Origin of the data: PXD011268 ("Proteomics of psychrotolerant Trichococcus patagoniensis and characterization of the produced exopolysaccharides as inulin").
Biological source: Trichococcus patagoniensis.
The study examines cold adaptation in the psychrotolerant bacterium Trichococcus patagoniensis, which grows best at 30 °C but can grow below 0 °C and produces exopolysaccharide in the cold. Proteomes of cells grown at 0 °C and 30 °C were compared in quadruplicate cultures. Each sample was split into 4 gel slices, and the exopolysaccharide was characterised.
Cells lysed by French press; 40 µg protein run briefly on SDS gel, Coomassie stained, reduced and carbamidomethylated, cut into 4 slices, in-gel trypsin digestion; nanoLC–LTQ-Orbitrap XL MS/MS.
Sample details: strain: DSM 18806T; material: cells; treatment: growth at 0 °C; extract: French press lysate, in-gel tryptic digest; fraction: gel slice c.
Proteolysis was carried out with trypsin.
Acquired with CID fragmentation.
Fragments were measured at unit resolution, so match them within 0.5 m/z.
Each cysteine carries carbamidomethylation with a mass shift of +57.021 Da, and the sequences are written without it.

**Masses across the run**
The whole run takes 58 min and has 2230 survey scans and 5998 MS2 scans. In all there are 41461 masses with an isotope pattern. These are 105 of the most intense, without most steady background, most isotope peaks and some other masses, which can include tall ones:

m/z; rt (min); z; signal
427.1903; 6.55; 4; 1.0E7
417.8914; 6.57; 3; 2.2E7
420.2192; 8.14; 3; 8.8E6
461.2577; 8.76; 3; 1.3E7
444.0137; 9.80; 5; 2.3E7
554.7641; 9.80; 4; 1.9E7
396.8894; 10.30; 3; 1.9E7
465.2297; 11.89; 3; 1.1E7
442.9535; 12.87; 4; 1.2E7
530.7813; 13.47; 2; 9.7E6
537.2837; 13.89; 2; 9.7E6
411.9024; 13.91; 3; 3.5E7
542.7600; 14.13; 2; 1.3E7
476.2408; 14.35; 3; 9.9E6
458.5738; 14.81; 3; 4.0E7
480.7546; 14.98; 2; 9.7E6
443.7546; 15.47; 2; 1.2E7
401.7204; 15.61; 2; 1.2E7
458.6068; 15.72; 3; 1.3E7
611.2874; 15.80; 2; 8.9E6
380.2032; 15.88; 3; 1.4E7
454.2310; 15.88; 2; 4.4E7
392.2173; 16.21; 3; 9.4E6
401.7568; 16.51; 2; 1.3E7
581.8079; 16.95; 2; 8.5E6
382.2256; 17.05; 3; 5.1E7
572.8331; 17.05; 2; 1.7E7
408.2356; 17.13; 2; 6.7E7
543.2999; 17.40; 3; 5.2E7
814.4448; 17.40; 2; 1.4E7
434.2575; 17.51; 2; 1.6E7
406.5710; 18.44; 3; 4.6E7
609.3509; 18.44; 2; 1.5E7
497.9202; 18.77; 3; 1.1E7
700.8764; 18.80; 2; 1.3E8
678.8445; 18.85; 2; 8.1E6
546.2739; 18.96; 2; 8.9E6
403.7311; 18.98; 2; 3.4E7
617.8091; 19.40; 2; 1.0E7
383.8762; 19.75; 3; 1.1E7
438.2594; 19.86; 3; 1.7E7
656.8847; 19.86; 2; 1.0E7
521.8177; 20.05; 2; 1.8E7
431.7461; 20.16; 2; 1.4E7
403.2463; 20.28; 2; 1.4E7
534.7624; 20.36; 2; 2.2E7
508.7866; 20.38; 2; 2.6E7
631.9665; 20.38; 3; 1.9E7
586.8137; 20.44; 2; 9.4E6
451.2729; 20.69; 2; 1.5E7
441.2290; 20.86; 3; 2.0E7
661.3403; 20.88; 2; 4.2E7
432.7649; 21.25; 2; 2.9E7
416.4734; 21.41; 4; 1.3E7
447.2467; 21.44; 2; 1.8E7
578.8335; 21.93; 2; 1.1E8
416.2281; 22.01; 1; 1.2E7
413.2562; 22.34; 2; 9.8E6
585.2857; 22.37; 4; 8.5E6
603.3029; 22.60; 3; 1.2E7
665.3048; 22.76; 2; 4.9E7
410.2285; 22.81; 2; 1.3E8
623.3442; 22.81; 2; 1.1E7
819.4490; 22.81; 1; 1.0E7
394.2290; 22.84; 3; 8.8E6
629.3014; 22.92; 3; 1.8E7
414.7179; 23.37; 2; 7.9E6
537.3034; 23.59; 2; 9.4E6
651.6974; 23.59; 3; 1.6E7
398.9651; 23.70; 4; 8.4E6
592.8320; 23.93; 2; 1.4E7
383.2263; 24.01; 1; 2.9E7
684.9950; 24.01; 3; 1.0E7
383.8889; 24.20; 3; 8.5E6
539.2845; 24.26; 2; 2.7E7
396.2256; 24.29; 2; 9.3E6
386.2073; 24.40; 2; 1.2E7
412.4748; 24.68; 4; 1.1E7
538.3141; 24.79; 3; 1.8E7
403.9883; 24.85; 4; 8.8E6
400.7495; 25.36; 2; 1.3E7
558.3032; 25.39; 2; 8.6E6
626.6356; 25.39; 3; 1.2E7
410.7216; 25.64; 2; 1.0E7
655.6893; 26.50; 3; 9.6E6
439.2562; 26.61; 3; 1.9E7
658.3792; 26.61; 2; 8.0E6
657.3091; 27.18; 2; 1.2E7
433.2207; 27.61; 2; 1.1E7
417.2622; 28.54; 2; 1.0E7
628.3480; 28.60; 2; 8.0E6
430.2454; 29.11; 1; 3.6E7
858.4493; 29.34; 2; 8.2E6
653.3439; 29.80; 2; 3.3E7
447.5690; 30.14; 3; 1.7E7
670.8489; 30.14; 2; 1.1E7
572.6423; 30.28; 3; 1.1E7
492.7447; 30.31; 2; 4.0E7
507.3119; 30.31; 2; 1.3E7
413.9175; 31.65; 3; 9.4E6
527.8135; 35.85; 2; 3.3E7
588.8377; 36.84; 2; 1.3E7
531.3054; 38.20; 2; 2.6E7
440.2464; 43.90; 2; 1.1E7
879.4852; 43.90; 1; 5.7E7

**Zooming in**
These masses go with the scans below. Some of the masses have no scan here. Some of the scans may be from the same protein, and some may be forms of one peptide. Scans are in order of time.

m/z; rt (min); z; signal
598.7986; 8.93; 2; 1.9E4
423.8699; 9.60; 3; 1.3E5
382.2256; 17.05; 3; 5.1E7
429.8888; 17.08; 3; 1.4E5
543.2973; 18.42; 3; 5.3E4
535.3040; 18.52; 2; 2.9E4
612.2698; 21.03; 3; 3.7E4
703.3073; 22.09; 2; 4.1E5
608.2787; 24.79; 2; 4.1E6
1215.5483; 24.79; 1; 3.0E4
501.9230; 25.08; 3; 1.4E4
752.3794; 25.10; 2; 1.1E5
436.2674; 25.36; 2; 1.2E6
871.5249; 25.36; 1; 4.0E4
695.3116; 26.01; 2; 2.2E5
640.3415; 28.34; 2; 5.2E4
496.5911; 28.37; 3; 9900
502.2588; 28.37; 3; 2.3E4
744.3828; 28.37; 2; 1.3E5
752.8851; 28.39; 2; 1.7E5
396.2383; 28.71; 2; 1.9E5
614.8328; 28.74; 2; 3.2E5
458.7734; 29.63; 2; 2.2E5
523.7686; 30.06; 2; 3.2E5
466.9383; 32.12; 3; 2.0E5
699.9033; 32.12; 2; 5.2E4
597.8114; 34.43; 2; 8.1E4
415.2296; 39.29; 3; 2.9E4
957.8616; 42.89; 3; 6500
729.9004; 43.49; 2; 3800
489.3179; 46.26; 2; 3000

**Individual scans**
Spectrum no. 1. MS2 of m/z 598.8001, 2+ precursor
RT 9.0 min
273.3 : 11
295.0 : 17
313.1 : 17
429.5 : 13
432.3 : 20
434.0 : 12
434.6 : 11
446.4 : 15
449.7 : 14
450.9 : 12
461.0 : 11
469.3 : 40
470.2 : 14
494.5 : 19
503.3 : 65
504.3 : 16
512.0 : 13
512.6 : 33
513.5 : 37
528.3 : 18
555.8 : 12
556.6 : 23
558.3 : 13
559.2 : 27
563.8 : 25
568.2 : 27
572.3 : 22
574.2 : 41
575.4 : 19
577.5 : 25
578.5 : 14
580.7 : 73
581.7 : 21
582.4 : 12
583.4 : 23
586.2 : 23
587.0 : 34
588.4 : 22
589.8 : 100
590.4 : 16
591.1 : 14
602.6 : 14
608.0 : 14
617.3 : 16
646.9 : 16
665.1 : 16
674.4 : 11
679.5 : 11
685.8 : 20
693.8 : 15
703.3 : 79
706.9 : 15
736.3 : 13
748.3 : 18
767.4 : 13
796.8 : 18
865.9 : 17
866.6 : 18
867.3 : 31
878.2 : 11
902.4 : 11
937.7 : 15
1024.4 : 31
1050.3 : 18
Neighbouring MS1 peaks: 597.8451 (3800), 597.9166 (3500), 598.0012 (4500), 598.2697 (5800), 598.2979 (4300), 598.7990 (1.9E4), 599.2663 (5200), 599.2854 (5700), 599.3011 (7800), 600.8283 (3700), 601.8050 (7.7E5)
Possible identities:
#1 ATSAYEAAREK (99%)
Annotated peaks: b4-H2O at 313.1, y3 at 432.3, y7++ at 434.0, y8++ at 469.3, y4 at 503.3, y4 M+1 at 504.3, y9++ at 512.6, y5 at 574.2, y5 M+1 at 575.4, precursor-H2O++ at 589.8, y6 at 703.3, y7 at 866.6, y9 at 1024.4, b10 at 1050.3

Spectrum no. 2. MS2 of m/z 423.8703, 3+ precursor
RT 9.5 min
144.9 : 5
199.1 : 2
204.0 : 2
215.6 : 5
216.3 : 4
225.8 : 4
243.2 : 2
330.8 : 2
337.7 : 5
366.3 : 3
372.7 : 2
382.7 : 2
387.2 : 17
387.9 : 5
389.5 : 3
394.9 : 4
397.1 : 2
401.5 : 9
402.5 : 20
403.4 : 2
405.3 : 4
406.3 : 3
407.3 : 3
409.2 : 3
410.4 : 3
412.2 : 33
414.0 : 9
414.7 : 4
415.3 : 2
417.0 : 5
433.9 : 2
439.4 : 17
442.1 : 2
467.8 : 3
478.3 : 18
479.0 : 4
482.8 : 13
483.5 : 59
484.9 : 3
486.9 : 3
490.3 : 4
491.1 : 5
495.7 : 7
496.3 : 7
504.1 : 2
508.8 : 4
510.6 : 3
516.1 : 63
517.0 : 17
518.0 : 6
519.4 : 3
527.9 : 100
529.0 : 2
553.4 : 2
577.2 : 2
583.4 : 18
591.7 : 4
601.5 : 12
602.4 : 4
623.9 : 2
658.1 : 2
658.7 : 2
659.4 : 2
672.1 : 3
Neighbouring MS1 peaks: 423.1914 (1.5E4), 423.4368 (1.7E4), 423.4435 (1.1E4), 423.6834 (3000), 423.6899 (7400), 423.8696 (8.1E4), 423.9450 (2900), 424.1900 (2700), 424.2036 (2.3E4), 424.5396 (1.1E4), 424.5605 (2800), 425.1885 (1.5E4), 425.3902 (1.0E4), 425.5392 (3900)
Possible identities: unassigned

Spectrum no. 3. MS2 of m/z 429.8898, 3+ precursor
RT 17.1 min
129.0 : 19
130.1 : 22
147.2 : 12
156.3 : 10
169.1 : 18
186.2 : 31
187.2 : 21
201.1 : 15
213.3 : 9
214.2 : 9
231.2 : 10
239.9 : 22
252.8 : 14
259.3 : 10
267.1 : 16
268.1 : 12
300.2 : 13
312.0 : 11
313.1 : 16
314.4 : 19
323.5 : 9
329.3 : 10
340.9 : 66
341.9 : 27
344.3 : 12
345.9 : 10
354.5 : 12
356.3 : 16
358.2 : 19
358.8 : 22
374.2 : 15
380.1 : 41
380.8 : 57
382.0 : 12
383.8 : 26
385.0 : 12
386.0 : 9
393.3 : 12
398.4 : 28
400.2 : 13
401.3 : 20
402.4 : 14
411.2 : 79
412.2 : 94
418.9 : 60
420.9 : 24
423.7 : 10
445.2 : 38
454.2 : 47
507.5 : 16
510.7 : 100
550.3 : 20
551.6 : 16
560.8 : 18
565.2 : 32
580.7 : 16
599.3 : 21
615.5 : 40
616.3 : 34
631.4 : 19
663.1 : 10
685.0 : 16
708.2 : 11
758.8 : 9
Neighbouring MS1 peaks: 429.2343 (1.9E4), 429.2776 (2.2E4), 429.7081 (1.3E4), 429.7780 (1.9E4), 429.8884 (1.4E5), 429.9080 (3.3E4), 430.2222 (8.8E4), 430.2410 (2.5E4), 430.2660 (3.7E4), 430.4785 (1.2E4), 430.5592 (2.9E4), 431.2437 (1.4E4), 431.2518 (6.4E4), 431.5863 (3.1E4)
Possible identities: no peptide assigned

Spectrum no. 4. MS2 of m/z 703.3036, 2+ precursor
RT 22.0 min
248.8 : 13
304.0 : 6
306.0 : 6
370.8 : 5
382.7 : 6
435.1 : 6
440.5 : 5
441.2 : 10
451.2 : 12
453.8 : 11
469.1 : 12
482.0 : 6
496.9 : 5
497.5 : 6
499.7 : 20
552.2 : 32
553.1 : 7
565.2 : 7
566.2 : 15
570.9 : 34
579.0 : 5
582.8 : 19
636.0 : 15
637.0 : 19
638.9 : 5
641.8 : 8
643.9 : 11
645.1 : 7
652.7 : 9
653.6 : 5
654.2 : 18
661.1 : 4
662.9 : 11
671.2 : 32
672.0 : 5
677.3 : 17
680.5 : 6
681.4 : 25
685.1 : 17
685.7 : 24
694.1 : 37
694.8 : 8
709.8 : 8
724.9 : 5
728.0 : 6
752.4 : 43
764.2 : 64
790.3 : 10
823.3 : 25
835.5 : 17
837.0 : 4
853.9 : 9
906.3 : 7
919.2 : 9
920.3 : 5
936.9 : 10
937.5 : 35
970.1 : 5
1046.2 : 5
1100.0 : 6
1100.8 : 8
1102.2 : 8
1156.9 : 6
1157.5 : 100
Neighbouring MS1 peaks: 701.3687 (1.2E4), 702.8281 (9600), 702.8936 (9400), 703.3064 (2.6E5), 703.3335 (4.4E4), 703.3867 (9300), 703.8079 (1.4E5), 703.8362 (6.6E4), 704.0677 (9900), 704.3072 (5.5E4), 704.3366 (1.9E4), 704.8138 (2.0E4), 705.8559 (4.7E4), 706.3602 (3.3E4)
Possible identities:
#1 TM(+15.99)GYNAAETFER (90%)
Annotated peaks: b2 at 248.8, y2 at 304.0, b3 at 306.0, a4 at 441.2, y3 or b4-H2O at 451.2, b4 at 469.1, y4 at 552.2, y4 M+1 at 553.1, b5-H2O at 565.2, b5-NH3 at 566.2, y11-H2O++ at 643.9, y11++ at 652.7, b6 at 654.2, y5 at 681.4, precursor-H2O++ at 694.1, y6 at 752.4, y7 at 823.3, y8 at 937.5, b10 at 1102.2, y10 at 1157.5

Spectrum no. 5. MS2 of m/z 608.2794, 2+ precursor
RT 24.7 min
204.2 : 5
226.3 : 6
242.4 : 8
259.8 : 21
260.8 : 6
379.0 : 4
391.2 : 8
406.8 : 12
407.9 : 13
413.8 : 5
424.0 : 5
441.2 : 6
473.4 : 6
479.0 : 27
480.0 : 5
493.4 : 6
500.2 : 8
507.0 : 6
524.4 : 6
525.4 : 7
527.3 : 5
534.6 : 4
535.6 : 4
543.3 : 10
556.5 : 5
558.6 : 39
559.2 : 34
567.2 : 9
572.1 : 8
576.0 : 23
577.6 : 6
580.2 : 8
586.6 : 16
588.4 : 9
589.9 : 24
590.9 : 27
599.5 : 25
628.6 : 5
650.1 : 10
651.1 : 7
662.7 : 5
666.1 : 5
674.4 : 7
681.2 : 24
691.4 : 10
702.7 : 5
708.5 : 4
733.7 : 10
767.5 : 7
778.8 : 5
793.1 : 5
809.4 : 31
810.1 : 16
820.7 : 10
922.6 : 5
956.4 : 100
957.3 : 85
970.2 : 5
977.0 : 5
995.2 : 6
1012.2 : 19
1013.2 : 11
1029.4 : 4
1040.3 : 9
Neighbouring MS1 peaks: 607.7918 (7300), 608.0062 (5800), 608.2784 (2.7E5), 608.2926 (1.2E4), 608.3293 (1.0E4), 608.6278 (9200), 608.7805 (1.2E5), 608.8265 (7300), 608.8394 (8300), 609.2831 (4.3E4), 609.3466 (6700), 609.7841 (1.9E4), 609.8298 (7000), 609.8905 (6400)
Possible identities:
#1 VCFQDSFQGK (99%)
Annotated peaks: b2 at 259.8, a3 at 379.0, b3 at 406.8, y4 at 479.0, y4 M+1 at 480.0, a4 at 507.0, y9++ at 558.6, b5 at 650.1, y6 at 681.2, y7 at 809.4, y8 at 956.4, b8-NH3 at 995.2, b8 at 1012.2, b8 M+1 at 1013.2

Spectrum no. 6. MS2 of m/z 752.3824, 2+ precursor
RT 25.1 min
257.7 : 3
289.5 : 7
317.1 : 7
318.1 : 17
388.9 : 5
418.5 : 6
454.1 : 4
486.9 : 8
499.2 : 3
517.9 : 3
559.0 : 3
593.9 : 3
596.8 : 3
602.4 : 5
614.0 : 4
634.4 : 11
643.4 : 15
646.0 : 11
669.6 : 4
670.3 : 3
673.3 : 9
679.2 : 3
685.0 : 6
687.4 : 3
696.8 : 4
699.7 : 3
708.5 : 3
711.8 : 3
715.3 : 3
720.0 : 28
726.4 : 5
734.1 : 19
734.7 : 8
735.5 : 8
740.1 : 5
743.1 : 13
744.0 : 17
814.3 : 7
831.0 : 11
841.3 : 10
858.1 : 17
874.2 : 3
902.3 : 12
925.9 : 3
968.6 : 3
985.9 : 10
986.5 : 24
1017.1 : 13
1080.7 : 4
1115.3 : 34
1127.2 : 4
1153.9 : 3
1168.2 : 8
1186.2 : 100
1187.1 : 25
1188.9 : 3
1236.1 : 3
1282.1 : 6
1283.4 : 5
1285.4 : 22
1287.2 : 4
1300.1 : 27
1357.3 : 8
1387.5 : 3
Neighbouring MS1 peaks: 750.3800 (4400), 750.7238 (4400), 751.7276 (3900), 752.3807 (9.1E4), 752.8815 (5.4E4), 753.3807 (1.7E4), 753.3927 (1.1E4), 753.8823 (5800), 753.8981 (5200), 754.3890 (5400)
Possible identities:
#1 M(+15.99)AVAEQNAADGLLGK (99%)
Annotated peaks: y3 at 317.1, b3 at 318.1, b4 at 388.9, y5 at 486.9, b5 at 517.9, y13++ at 643.4, b6 at 646.0, y7 at 673.3, y8 at 744.0, b8 at 831.0, y9 at 858.1, a9 at 874.2, b9 at 902.3, y10 at 986.5, b10 at 1017.1, y11 at 1115.3, y12-H2O at 1168.2, y12 at 1186.2, y12 M+1 at 1187.1, b13-NH3 at 1283.4, y13 at 1285.4, b13 at 1300.1, b14 at 1357.3

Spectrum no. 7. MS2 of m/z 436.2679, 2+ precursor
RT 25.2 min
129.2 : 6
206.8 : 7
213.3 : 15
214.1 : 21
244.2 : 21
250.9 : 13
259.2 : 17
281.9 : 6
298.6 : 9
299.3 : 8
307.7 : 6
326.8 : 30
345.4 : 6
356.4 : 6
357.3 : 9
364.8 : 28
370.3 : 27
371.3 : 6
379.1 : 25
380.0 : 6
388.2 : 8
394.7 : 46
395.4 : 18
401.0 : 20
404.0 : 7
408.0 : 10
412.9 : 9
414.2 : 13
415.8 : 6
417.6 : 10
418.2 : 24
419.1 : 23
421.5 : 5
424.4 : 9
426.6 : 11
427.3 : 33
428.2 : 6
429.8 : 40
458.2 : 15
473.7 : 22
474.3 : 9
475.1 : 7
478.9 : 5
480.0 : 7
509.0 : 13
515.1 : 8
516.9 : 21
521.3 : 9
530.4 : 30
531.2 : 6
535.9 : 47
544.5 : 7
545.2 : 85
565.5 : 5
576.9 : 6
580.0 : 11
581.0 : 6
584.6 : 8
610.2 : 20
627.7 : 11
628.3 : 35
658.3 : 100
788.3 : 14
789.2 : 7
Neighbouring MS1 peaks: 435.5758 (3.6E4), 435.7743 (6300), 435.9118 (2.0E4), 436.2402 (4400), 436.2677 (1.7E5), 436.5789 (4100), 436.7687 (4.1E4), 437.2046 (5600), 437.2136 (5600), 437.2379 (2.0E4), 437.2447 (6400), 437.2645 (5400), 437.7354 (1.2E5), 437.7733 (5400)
Possible identities:
#1 GGVLSTLPK (99%)
Annotated peaks: b3 at 214.1, y2 at 244.2, y3 at 357.3, b5 at 414.2, precursor-H2O++ at 427.3, y4 at 458.2, b6 at 515.1, y5 at 545.2, b7-H2O at 610.2, b7 at 628.3, y6 at 658.3

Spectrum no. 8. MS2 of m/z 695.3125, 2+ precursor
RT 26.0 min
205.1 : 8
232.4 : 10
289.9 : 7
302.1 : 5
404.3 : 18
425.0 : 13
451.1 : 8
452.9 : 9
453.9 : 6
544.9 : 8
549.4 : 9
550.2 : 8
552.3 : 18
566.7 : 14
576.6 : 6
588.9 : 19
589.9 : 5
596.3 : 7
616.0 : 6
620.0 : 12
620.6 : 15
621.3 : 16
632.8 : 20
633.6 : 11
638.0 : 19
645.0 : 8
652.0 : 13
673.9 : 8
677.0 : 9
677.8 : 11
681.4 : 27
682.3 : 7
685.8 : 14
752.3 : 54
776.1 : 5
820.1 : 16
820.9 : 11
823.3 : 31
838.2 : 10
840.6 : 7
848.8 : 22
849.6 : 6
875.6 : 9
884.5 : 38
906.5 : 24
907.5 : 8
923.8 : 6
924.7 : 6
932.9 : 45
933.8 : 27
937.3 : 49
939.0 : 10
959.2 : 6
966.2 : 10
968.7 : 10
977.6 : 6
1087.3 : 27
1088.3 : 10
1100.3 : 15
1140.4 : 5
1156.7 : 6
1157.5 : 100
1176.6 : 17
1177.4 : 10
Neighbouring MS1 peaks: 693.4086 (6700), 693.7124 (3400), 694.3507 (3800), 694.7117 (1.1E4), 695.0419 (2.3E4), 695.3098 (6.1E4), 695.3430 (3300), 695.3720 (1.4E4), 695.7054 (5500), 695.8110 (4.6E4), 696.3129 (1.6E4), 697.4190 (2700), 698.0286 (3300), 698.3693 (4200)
Compared with scan 4, this peptide measures about 15.98 Da lighter. Shared peaks include that scan's y4, y5, y6, y7, y8 and y10. Shifted by that mass, divided by the ion's charge: that scan's b3 to 289.9, b4 to 452.9, b6 to 638.0, y11++ to 645.0.
Possible identities:
#1 TMGYNAAETFER (99%)
Annotated peaks: a2 at 205.1, b3 at 289.9, a4 at 425.0, y3 at 451.1, b4 at 452.9, b5-NH3 at 550.2, y4 at 552.3, b6-NH3 at 621.3, b6 at 638.0, y11++ at 645.0, y5 at 681.4, y5 M+1 at 682.3, y6 at 752.3, y7 at 823.3, b8 at 838.2, y8 at 937.3, y9 at 1100.3, y10-NH3 at 1140.4, y10 at 1157.5

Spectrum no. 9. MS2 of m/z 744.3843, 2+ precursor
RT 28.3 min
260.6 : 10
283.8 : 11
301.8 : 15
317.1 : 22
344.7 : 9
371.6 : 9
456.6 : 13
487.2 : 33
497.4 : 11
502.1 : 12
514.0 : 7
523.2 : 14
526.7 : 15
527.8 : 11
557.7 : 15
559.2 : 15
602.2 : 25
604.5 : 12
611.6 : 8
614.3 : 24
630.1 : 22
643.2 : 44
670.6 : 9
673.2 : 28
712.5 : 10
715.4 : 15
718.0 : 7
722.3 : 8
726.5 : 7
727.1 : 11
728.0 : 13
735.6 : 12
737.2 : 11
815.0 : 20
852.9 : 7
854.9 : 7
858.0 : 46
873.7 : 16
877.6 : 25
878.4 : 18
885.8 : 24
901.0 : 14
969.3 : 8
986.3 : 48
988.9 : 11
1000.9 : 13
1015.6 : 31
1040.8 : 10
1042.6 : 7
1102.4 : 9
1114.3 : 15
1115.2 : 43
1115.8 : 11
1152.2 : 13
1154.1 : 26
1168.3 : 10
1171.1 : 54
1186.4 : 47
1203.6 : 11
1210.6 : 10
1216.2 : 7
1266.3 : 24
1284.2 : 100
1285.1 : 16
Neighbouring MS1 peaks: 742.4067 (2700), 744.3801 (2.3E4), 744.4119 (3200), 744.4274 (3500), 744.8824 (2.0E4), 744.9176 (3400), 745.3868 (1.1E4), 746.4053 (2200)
Relative to scan 6, the neutral mass is about 16.00 Da lighter. The peaks in common include scan 6's y3, y5, y7, y9, y10, y11, y12 and y13++. Shifted by that mass: scan 6's b3 to 301.8, b5 to 502.1, b6 to 630.1, b8 to 815.0, b13 to 1284.2.
Possible identities:
#1 MAVAEQNAADGLLGK (99%)
Annotated peaks: b3-H2O at 283.8, b3 at 301.8, y3 at 317.1, y5 at 487.2, b5 at 502.1, y6 at 602.2, b6 at 630.1, y13++ at 643.2, y7 at 673.2, b7-NH3 or y8-NH3 at 727.1, b8 at 815.0, y9 at 858.0, y10-NH3 at 969.3, y10 at 986.3, y11 at 1115.2, y12-H2O at 1168.3, b12 at 1171.1, y12 at 1186.4, b13-H2O at 1266.3, b13 at 1284.2, b13 M+1 at 1285.1

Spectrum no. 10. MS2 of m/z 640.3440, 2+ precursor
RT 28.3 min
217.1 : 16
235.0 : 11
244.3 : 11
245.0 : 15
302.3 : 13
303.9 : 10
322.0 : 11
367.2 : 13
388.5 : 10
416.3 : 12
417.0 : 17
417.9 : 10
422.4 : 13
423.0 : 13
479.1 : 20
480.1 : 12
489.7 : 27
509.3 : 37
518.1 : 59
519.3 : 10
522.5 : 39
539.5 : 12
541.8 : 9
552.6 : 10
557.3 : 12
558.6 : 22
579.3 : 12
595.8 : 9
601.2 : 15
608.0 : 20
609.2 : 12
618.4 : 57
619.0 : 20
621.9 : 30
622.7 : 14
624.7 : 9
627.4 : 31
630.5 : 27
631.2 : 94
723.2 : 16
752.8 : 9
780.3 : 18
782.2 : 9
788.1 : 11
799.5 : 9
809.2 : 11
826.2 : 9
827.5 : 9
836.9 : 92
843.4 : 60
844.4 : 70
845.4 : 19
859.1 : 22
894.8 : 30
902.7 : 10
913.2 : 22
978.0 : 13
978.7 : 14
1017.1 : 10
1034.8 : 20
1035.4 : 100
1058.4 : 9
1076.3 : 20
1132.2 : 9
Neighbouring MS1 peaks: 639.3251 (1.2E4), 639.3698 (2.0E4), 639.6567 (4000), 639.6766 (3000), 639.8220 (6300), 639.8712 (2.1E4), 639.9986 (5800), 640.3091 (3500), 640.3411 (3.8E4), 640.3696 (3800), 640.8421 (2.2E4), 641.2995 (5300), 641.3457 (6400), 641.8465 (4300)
Possible identities:
#1 MLGPTGSGVLYGK (99%)
Annotated peaks: a2 at 217.1, b2 at 245.0, y3 at 367.2, y10++ at 489.7, y11-H2O++ at 509.3, y11++ at 518.1, b6 at 557.3, y5 at 579.3, precursor-H2O++ at 631.2, y7 at 723.2, y8 at 780.3, b9-H2O at 782.2, b10 at 913.2, y11 at 1035.4, b11-H2O at 1058.4, b11 at 1076.3

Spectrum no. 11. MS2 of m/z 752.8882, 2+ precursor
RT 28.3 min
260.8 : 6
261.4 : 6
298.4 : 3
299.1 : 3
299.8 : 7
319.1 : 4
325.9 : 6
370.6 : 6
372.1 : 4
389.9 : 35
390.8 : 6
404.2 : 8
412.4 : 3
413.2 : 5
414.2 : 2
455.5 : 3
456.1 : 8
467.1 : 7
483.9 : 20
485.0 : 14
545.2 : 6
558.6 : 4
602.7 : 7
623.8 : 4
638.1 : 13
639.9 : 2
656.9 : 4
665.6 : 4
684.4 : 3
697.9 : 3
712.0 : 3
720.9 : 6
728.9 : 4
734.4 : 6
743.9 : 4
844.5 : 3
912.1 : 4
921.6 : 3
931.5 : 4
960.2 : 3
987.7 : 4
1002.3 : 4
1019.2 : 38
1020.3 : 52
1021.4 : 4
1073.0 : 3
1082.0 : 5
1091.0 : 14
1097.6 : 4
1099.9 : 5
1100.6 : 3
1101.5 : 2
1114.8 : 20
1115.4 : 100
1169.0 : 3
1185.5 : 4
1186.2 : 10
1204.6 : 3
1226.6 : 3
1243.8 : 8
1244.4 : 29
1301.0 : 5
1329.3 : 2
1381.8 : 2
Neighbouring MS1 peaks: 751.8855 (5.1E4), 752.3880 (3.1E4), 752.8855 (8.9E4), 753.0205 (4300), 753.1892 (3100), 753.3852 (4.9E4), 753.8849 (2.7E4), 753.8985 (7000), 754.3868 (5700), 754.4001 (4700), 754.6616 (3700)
Possible identities:
#1 M(+15.99)IEPSSGEILIDGK (99%)
Annotated peaks: y3 at 319.1, b3-H2O at 372.1, b3 at 389.9, b3 M+1 at 390.8, y5 at 545.2, b9 at 960.2, y11 at 1115.4, b11 at 1186.2, y12 at 1244.4

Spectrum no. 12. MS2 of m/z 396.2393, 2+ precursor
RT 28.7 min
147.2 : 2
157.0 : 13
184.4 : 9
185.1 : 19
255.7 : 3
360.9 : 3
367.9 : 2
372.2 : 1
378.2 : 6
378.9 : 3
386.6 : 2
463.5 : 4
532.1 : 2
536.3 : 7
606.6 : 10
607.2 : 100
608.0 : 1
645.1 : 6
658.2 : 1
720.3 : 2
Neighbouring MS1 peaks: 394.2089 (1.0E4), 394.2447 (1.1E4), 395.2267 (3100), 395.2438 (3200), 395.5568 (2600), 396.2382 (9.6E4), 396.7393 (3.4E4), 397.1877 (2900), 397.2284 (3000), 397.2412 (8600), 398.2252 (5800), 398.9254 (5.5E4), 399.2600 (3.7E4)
Possible identities:
#1 ALAEFIK (98%)
Annotated peaks: a2 at 157.0, b2 at 185.1, y6++ at 360.9, y4 at 536.3, y5 at 607.2, b6 at 645.1

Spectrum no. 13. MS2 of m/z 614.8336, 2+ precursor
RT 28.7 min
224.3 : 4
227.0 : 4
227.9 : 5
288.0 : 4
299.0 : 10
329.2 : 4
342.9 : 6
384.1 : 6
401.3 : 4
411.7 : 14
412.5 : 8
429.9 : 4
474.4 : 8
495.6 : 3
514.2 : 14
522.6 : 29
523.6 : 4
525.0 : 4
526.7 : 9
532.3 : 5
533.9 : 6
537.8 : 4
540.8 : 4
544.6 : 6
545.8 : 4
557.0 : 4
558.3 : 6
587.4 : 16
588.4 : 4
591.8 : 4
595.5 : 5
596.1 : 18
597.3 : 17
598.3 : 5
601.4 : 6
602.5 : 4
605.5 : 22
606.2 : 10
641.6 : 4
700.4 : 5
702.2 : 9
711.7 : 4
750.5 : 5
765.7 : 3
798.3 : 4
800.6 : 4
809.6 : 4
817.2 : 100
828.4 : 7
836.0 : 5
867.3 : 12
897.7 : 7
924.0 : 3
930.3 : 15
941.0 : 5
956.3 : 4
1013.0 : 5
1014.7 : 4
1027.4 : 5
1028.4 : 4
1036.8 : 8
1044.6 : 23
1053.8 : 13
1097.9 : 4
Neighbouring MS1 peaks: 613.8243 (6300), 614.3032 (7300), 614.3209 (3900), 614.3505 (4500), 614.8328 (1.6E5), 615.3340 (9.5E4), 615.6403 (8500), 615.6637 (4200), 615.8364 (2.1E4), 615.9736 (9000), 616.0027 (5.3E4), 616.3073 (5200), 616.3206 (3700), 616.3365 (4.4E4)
Possible identities:
#1 LANIDDGELIR (99%)
Annotated peaks: y2 at 288.0, b3 at 299.0, y3 at 401.3, y5 at 587.4, y5 M+1 at 588.4, y6 at 702.2, y7 at 817.2, b8 at 828.4, y8 at 930.3, y9-NH3 at 1027.4, y9-NH3 M+1 at 1028.4, y9 at 1044.6

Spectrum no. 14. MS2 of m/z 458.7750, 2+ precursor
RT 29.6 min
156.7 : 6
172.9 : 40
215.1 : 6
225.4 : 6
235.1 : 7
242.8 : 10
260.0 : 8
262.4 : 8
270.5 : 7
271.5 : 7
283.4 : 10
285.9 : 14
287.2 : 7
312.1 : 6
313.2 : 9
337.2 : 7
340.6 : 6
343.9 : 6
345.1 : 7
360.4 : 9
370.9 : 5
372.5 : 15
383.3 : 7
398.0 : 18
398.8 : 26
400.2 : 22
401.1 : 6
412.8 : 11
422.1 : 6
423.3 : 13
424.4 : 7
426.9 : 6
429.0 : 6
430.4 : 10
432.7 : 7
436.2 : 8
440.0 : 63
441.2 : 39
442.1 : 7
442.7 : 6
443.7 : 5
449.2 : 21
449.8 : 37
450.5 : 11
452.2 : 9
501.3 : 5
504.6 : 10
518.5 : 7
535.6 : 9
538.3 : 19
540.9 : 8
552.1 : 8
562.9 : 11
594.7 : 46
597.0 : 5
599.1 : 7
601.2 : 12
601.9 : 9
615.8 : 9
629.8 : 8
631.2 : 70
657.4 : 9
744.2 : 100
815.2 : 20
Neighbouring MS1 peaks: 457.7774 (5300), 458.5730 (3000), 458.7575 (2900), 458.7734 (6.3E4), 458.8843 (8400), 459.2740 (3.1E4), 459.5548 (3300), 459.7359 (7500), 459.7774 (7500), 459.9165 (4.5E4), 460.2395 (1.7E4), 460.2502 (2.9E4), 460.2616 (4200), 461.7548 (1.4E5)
Possible identities:
#1 TAILEELK (95%)
Annotated peaks: b2 at 172.9, y2 at 260.0, b3 at 285.9, y6++ at 372.5, precursor-H2O++ at 449.8, y5 at 631.2, y6 at 744.2, y7 at 815.2

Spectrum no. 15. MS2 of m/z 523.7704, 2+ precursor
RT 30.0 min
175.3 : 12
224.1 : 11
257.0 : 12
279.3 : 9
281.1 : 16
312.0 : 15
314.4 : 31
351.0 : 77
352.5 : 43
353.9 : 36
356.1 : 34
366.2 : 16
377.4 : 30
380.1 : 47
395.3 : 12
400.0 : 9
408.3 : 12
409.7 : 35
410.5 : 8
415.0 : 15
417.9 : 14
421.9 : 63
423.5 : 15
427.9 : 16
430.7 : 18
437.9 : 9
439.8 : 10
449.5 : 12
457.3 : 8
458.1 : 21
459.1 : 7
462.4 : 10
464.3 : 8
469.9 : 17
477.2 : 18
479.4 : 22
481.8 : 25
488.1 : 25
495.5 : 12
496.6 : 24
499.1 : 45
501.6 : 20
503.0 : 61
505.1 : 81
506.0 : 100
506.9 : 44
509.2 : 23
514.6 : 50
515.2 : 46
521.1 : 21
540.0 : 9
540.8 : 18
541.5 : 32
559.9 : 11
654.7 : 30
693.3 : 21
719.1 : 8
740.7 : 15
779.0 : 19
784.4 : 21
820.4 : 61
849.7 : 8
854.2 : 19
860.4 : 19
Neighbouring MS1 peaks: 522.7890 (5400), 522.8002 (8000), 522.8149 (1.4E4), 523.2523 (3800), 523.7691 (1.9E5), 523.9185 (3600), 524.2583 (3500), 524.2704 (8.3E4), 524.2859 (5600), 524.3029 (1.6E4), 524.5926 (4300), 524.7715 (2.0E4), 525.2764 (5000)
Possible identities: unidentified

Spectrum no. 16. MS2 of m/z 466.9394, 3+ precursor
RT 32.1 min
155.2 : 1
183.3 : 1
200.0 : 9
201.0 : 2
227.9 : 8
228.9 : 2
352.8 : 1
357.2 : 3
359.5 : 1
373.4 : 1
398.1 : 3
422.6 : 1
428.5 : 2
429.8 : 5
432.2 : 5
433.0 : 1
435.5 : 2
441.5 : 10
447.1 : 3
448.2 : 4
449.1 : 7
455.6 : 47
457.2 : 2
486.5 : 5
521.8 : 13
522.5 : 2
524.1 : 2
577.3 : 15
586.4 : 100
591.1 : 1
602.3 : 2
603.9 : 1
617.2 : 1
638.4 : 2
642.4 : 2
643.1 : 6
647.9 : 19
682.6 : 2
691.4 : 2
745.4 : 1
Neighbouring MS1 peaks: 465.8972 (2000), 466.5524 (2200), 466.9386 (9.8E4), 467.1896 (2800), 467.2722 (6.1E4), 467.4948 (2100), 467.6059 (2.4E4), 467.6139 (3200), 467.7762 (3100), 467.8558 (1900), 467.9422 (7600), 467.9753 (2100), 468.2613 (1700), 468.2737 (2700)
Possible identities:
#1 NLEALIKENVQK (99%)
Annotated peaks: a2 at 200.0, y7++ at 429.8, y8++ at 486.5, y9++ at 521.8, y10-H2O++ at 577.3, y10++ at 586.4, y11++ at 643.1

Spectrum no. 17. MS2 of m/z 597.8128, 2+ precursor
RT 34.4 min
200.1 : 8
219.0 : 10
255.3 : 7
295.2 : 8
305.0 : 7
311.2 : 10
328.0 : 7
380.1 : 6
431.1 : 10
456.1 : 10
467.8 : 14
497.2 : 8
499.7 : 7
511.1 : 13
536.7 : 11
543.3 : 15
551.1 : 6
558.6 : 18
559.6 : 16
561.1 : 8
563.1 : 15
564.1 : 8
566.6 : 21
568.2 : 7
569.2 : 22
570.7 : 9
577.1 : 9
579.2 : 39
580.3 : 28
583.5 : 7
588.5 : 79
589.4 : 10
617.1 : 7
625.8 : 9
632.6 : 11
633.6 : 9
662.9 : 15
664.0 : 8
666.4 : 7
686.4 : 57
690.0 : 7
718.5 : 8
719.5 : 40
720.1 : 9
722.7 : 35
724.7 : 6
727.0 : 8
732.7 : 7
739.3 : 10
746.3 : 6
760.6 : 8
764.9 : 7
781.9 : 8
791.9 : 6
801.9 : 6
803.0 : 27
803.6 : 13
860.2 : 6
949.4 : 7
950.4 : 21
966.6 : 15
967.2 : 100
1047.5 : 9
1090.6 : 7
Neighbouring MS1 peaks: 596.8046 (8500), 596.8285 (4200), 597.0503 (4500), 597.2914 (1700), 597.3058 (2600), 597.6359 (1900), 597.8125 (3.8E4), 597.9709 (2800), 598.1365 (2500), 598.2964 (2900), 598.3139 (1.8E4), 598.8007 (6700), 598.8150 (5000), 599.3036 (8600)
Possible identities:
#1 NINNIEDIIH (90%)
Annotated peaks: a2 at 200.1, b4 at 456.1, y4 at 497.2, b5-H2O at 551.1, b5 at 569.2, precursor-H2O++ at 588.5, y6 at 739.3, y8-H2O at 949.4, y8-NH3 at 950.4, y8 at 967.2

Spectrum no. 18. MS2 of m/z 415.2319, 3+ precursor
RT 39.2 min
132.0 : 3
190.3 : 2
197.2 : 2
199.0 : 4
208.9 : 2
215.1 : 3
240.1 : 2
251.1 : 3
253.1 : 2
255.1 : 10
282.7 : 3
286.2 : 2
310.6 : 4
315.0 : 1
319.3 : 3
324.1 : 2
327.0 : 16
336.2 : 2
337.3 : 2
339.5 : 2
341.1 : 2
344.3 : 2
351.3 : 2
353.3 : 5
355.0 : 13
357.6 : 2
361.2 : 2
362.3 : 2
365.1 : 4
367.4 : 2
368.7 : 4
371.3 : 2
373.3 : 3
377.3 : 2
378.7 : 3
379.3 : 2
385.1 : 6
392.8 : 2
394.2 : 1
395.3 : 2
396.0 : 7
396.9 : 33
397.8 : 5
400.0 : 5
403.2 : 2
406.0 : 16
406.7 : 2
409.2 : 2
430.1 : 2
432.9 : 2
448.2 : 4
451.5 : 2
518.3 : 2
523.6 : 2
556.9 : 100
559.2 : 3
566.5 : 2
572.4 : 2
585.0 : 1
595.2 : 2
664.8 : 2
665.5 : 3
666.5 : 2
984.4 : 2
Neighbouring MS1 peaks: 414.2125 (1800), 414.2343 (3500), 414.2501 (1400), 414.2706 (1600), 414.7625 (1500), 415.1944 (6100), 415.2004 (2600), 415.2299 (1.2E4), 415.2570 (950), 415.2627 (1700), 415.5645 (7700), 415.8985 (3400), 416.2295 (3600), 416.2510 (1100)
Possible identities:
#1 IKEFFKDGFI (98%)
Annotated peaks: y1 at 132.0, b3-H2O at 353.3, y6-H2O++ at 355.0, b3 at 371.3, b6++ at 396.9, b9++ at 556.9, b5 at 665.5, b5 M+1 at 666.5

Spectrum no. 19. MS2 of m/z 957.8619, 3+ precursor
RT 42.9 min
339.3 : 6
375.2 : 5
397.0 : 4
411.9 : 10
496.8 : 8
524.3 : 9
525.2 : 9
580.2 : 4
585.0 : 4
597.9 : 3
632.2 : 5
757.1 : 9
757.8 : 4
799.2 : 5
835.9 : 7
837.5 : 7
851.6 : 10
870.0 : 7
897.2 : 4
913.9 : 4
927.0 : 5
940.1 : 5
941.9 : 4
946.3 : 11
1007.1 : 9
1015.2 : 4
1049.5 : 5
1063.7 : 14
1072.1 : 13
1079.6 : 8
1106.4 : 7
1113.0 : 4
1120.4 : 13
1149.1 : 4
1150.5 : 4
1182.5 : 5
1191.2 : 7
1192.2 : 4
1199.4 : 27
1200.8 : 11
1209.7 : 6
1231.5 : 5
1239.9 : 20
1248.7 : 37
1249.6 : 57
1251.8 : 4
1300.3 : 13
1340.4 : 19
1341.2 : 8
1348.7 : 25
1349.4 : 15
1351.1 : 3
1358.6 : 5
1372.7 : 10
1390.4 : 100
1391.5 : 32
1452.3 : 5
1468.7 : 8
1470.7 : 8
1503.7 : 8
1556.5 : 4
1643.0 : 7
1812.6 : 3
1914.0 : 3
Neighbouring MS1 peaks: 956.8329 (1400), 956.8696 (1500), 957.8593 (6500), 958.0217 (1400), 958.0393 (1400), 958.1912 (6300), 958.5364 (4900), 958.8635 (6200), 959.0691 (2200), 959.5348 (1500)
Possible identities:
#1 ASQTQKIPYQLVIGDQELLNGTVTVR (90%)
Annotated peaks: y3 at 375.2, y6 at 632.2, y14++ at 757.8, b8-NH3 at 837.5, b18++ at 1007.1, b19++ at 1063.7, b20++ at 1120.4, b21++ at 1149.1, b22++ at 1199.4, b23++ at 1249.6, b25-H2O++ at 1340.4, b25++ at 1349.4, b13 at 1470.7, b15 at 1643.0

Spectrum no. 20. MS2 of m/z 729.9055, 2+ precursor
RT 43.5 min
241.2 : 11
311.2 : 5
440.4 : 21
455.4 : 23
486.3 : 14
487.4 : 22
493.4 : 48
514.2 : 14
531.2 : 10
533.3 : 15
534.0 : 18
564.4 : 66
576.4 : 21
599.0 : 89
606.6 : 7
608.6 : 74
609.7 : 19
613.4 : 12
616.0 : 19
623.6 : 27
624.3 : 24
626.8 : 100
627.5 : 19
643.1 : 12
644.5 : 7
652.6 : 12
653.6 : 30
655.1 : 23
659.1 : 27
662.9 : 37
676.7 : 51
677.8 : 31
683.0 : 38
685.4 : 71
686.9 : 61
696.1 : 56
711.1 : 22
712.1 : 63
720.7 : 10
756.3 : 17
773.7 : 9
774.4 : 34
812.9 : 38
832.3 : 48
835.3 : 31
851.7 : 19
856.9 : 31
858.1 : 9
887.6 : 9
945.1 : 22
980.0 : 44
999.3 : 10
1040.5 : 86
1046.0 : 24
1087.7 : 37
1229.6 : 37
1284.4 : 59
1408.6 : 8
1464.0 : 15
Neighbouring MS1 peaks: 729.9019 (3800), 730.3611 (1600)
Possible identities:
#1 DIALTLFPGQEVR (99%)
Annotated peaks: a5 at 486.3, b5 at 514.2, y4 at 531.2, y11-H2O++ at 606.6, y11++ at 616.0, y6 at 685.4, precursor-H2O++ at 720.7, b7-H2O at 756.3, b7 at 774.4, y7 at 832.3, b12 at 1284.4

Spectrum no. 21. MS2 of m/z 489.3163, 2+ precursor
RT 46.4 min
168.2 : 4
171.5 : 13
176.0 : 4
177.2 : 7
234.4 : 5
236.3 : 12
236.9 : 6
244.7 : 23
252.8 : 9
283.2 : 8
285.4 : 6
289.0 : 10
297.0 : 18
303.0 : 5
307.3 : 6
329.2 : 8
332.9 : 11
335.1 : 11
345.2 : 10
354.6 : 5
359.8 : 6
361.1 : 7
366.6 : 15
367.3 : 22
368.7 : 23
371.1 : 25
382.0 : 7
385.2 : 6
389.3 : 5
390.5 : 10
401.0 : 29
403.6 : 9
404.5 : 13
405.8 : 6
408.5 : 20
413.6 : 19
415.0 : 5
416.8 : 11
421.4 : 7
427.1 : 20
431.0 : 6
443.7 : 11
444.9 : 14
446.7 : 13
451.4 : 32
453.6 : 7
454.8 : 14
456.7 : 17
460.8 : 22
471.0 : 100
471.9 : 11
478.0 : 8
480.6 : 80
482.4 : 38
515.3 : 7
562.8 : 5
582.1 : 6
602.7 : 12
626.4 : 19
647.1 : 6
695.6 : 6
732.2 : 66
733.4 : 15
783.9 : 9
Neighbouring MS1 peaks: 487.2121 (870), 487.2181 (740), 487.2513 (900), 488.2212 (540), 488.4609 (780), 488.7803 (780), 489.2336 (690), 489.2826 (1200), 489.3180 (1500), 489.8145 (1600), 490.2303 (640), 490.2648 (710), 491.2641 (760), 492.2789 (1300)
Possible identities: no peptide assigned

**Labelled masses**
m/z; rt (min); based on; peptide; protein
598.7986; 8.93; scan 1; ATSAYEAAREK; cysteine desulfurase (A0A2T5IIS8)
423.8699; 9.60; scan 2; no label; -
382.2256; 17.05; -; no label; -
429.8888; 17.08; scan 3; no label; -
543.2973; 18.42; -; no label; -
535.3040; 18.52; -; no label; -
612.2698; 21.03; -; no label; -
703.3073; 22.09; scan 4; TM(+15.99)GYNAAETFER; hprK
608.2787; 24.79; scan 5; VCFQDSFQGK; Amino acid/amide ABC transporter substrate-binding protein (HAAT family) (A0A2T5IMD8)
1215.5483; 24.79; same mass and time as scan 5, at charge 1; VCFQDSFQGK; Amino acid/amide ABC transporter substrate-binding protein (HAAT family) (A0A2T5IMD8)
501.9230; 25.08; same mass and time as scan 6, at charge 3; M(+15.99)AVAEQNAADGLLGK; Amino acid/amide ABC transporter substrate-binding protein (HAAT family) (A0A2T5IMD8)
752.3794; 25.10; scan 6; M(+15.99)AVAEQNAADGLLGK; Amino acid/amide ABC transporter substrate-binding protein (HAAT family) (A0A2T5IMD8)
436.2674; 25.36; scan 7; GGVLSTLPK; Putative oxidoreductase (A0A2T5IN10)
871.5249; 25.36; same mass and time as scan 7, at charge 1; GGVLSTLPK; Putative oxidoreductase (A0A2T5IN10)
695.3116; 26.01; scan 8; TMGYNAAETFER; hprK
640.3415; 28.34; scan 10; MLGPTGSGVLYGK; cysteine desulfurase (A0A2T5IIS8)
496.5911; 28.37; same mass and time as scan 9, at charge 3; MAVAEQNAADGLLGK; Amino acid/amide ABC transporter substrate-binding protein (HAAT family) (A0A2T5IMD8)
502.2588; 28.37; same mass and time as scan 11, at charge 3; M(+15.99)IEPSSGEILIDGK; Quaternary amine transport ATP-binding protein (A0A2T5IMD6)
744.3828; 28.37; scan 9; MAVAEQNAADGLLGK; Amino acid/amide ABC transporter substrate-binding protein (HAAT family) (A0A2T5IMD8)
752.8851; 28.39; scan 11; M(+15.99)IEPSSGEILIDGK; Quaternary amine transport ATP-binding protein (A0A2T5IMD6)
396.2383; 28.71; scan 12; ALAEFIK; thrS
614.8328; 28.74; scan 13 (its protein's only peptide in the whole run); LANIDDGELIR; Uncharacterized protein (A0A2T5ILQ3) (rests on one peptide)
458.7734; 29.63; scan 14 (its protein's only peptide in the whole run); TAILEELK; tRNA 2-selenouridine synthase (A0A2T5IBA4) (rests on one peptide)
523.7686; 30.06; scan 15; no label; -
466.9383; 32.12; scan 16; NLEALIKENVQK; hprK
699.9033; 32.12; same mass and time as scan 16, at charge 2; NLEALIKENVQK; hprK
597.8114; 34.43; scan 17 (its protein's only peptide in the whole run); NINNIEDIIH; Uncharacterized membrane protein YgaE (UPF0421/DUF939 family) (A0A2T5IQH2) (rests on one peptide)
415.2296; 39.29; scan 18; IKEFFKDGFI; cysteine desulfurase (A0A2T5IIS8)
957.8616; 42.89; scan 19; ASQTQKIPYQLVIGDQELLNGTVTVR; thrS
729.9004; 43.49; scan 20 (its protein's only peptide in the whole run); DIALTLFPGQEVR; Tyrosine-protein phosphatase (A0A2T5IQF9) (rests on one peptide)
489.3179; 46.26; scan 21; no label; -

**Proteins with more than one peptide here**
- Scans 1, 10 and 18: 3 peptides of cysteine desulfurase (C8U37_1128, A0A2T5IIS8). These scans cover residues 64-74, 226-238 and 402-411 of its 411 residues.
- Scans 4, 8 and 16: 2 peptides of HPr kinase/phosphorylase (hprK, A0A2T5IMG9). These scans cover residues 287-310 of its 312 residues.
- Scans 5, 6 and 9: 2 peptides of Amino acid/amide ABC transporter substrate-binding protein (HAAT family) (C8U37_106109, A0A2T5IMD8). These scans cover residues 55-69 and 148-157 of its 382 residues.
- Scans 12 and 19: 2 peptides of Threonine--tRNA ligase (thrS, A0A2T5IQX5). These scans cover residues 227-233 and 592-617 of its 644 residues.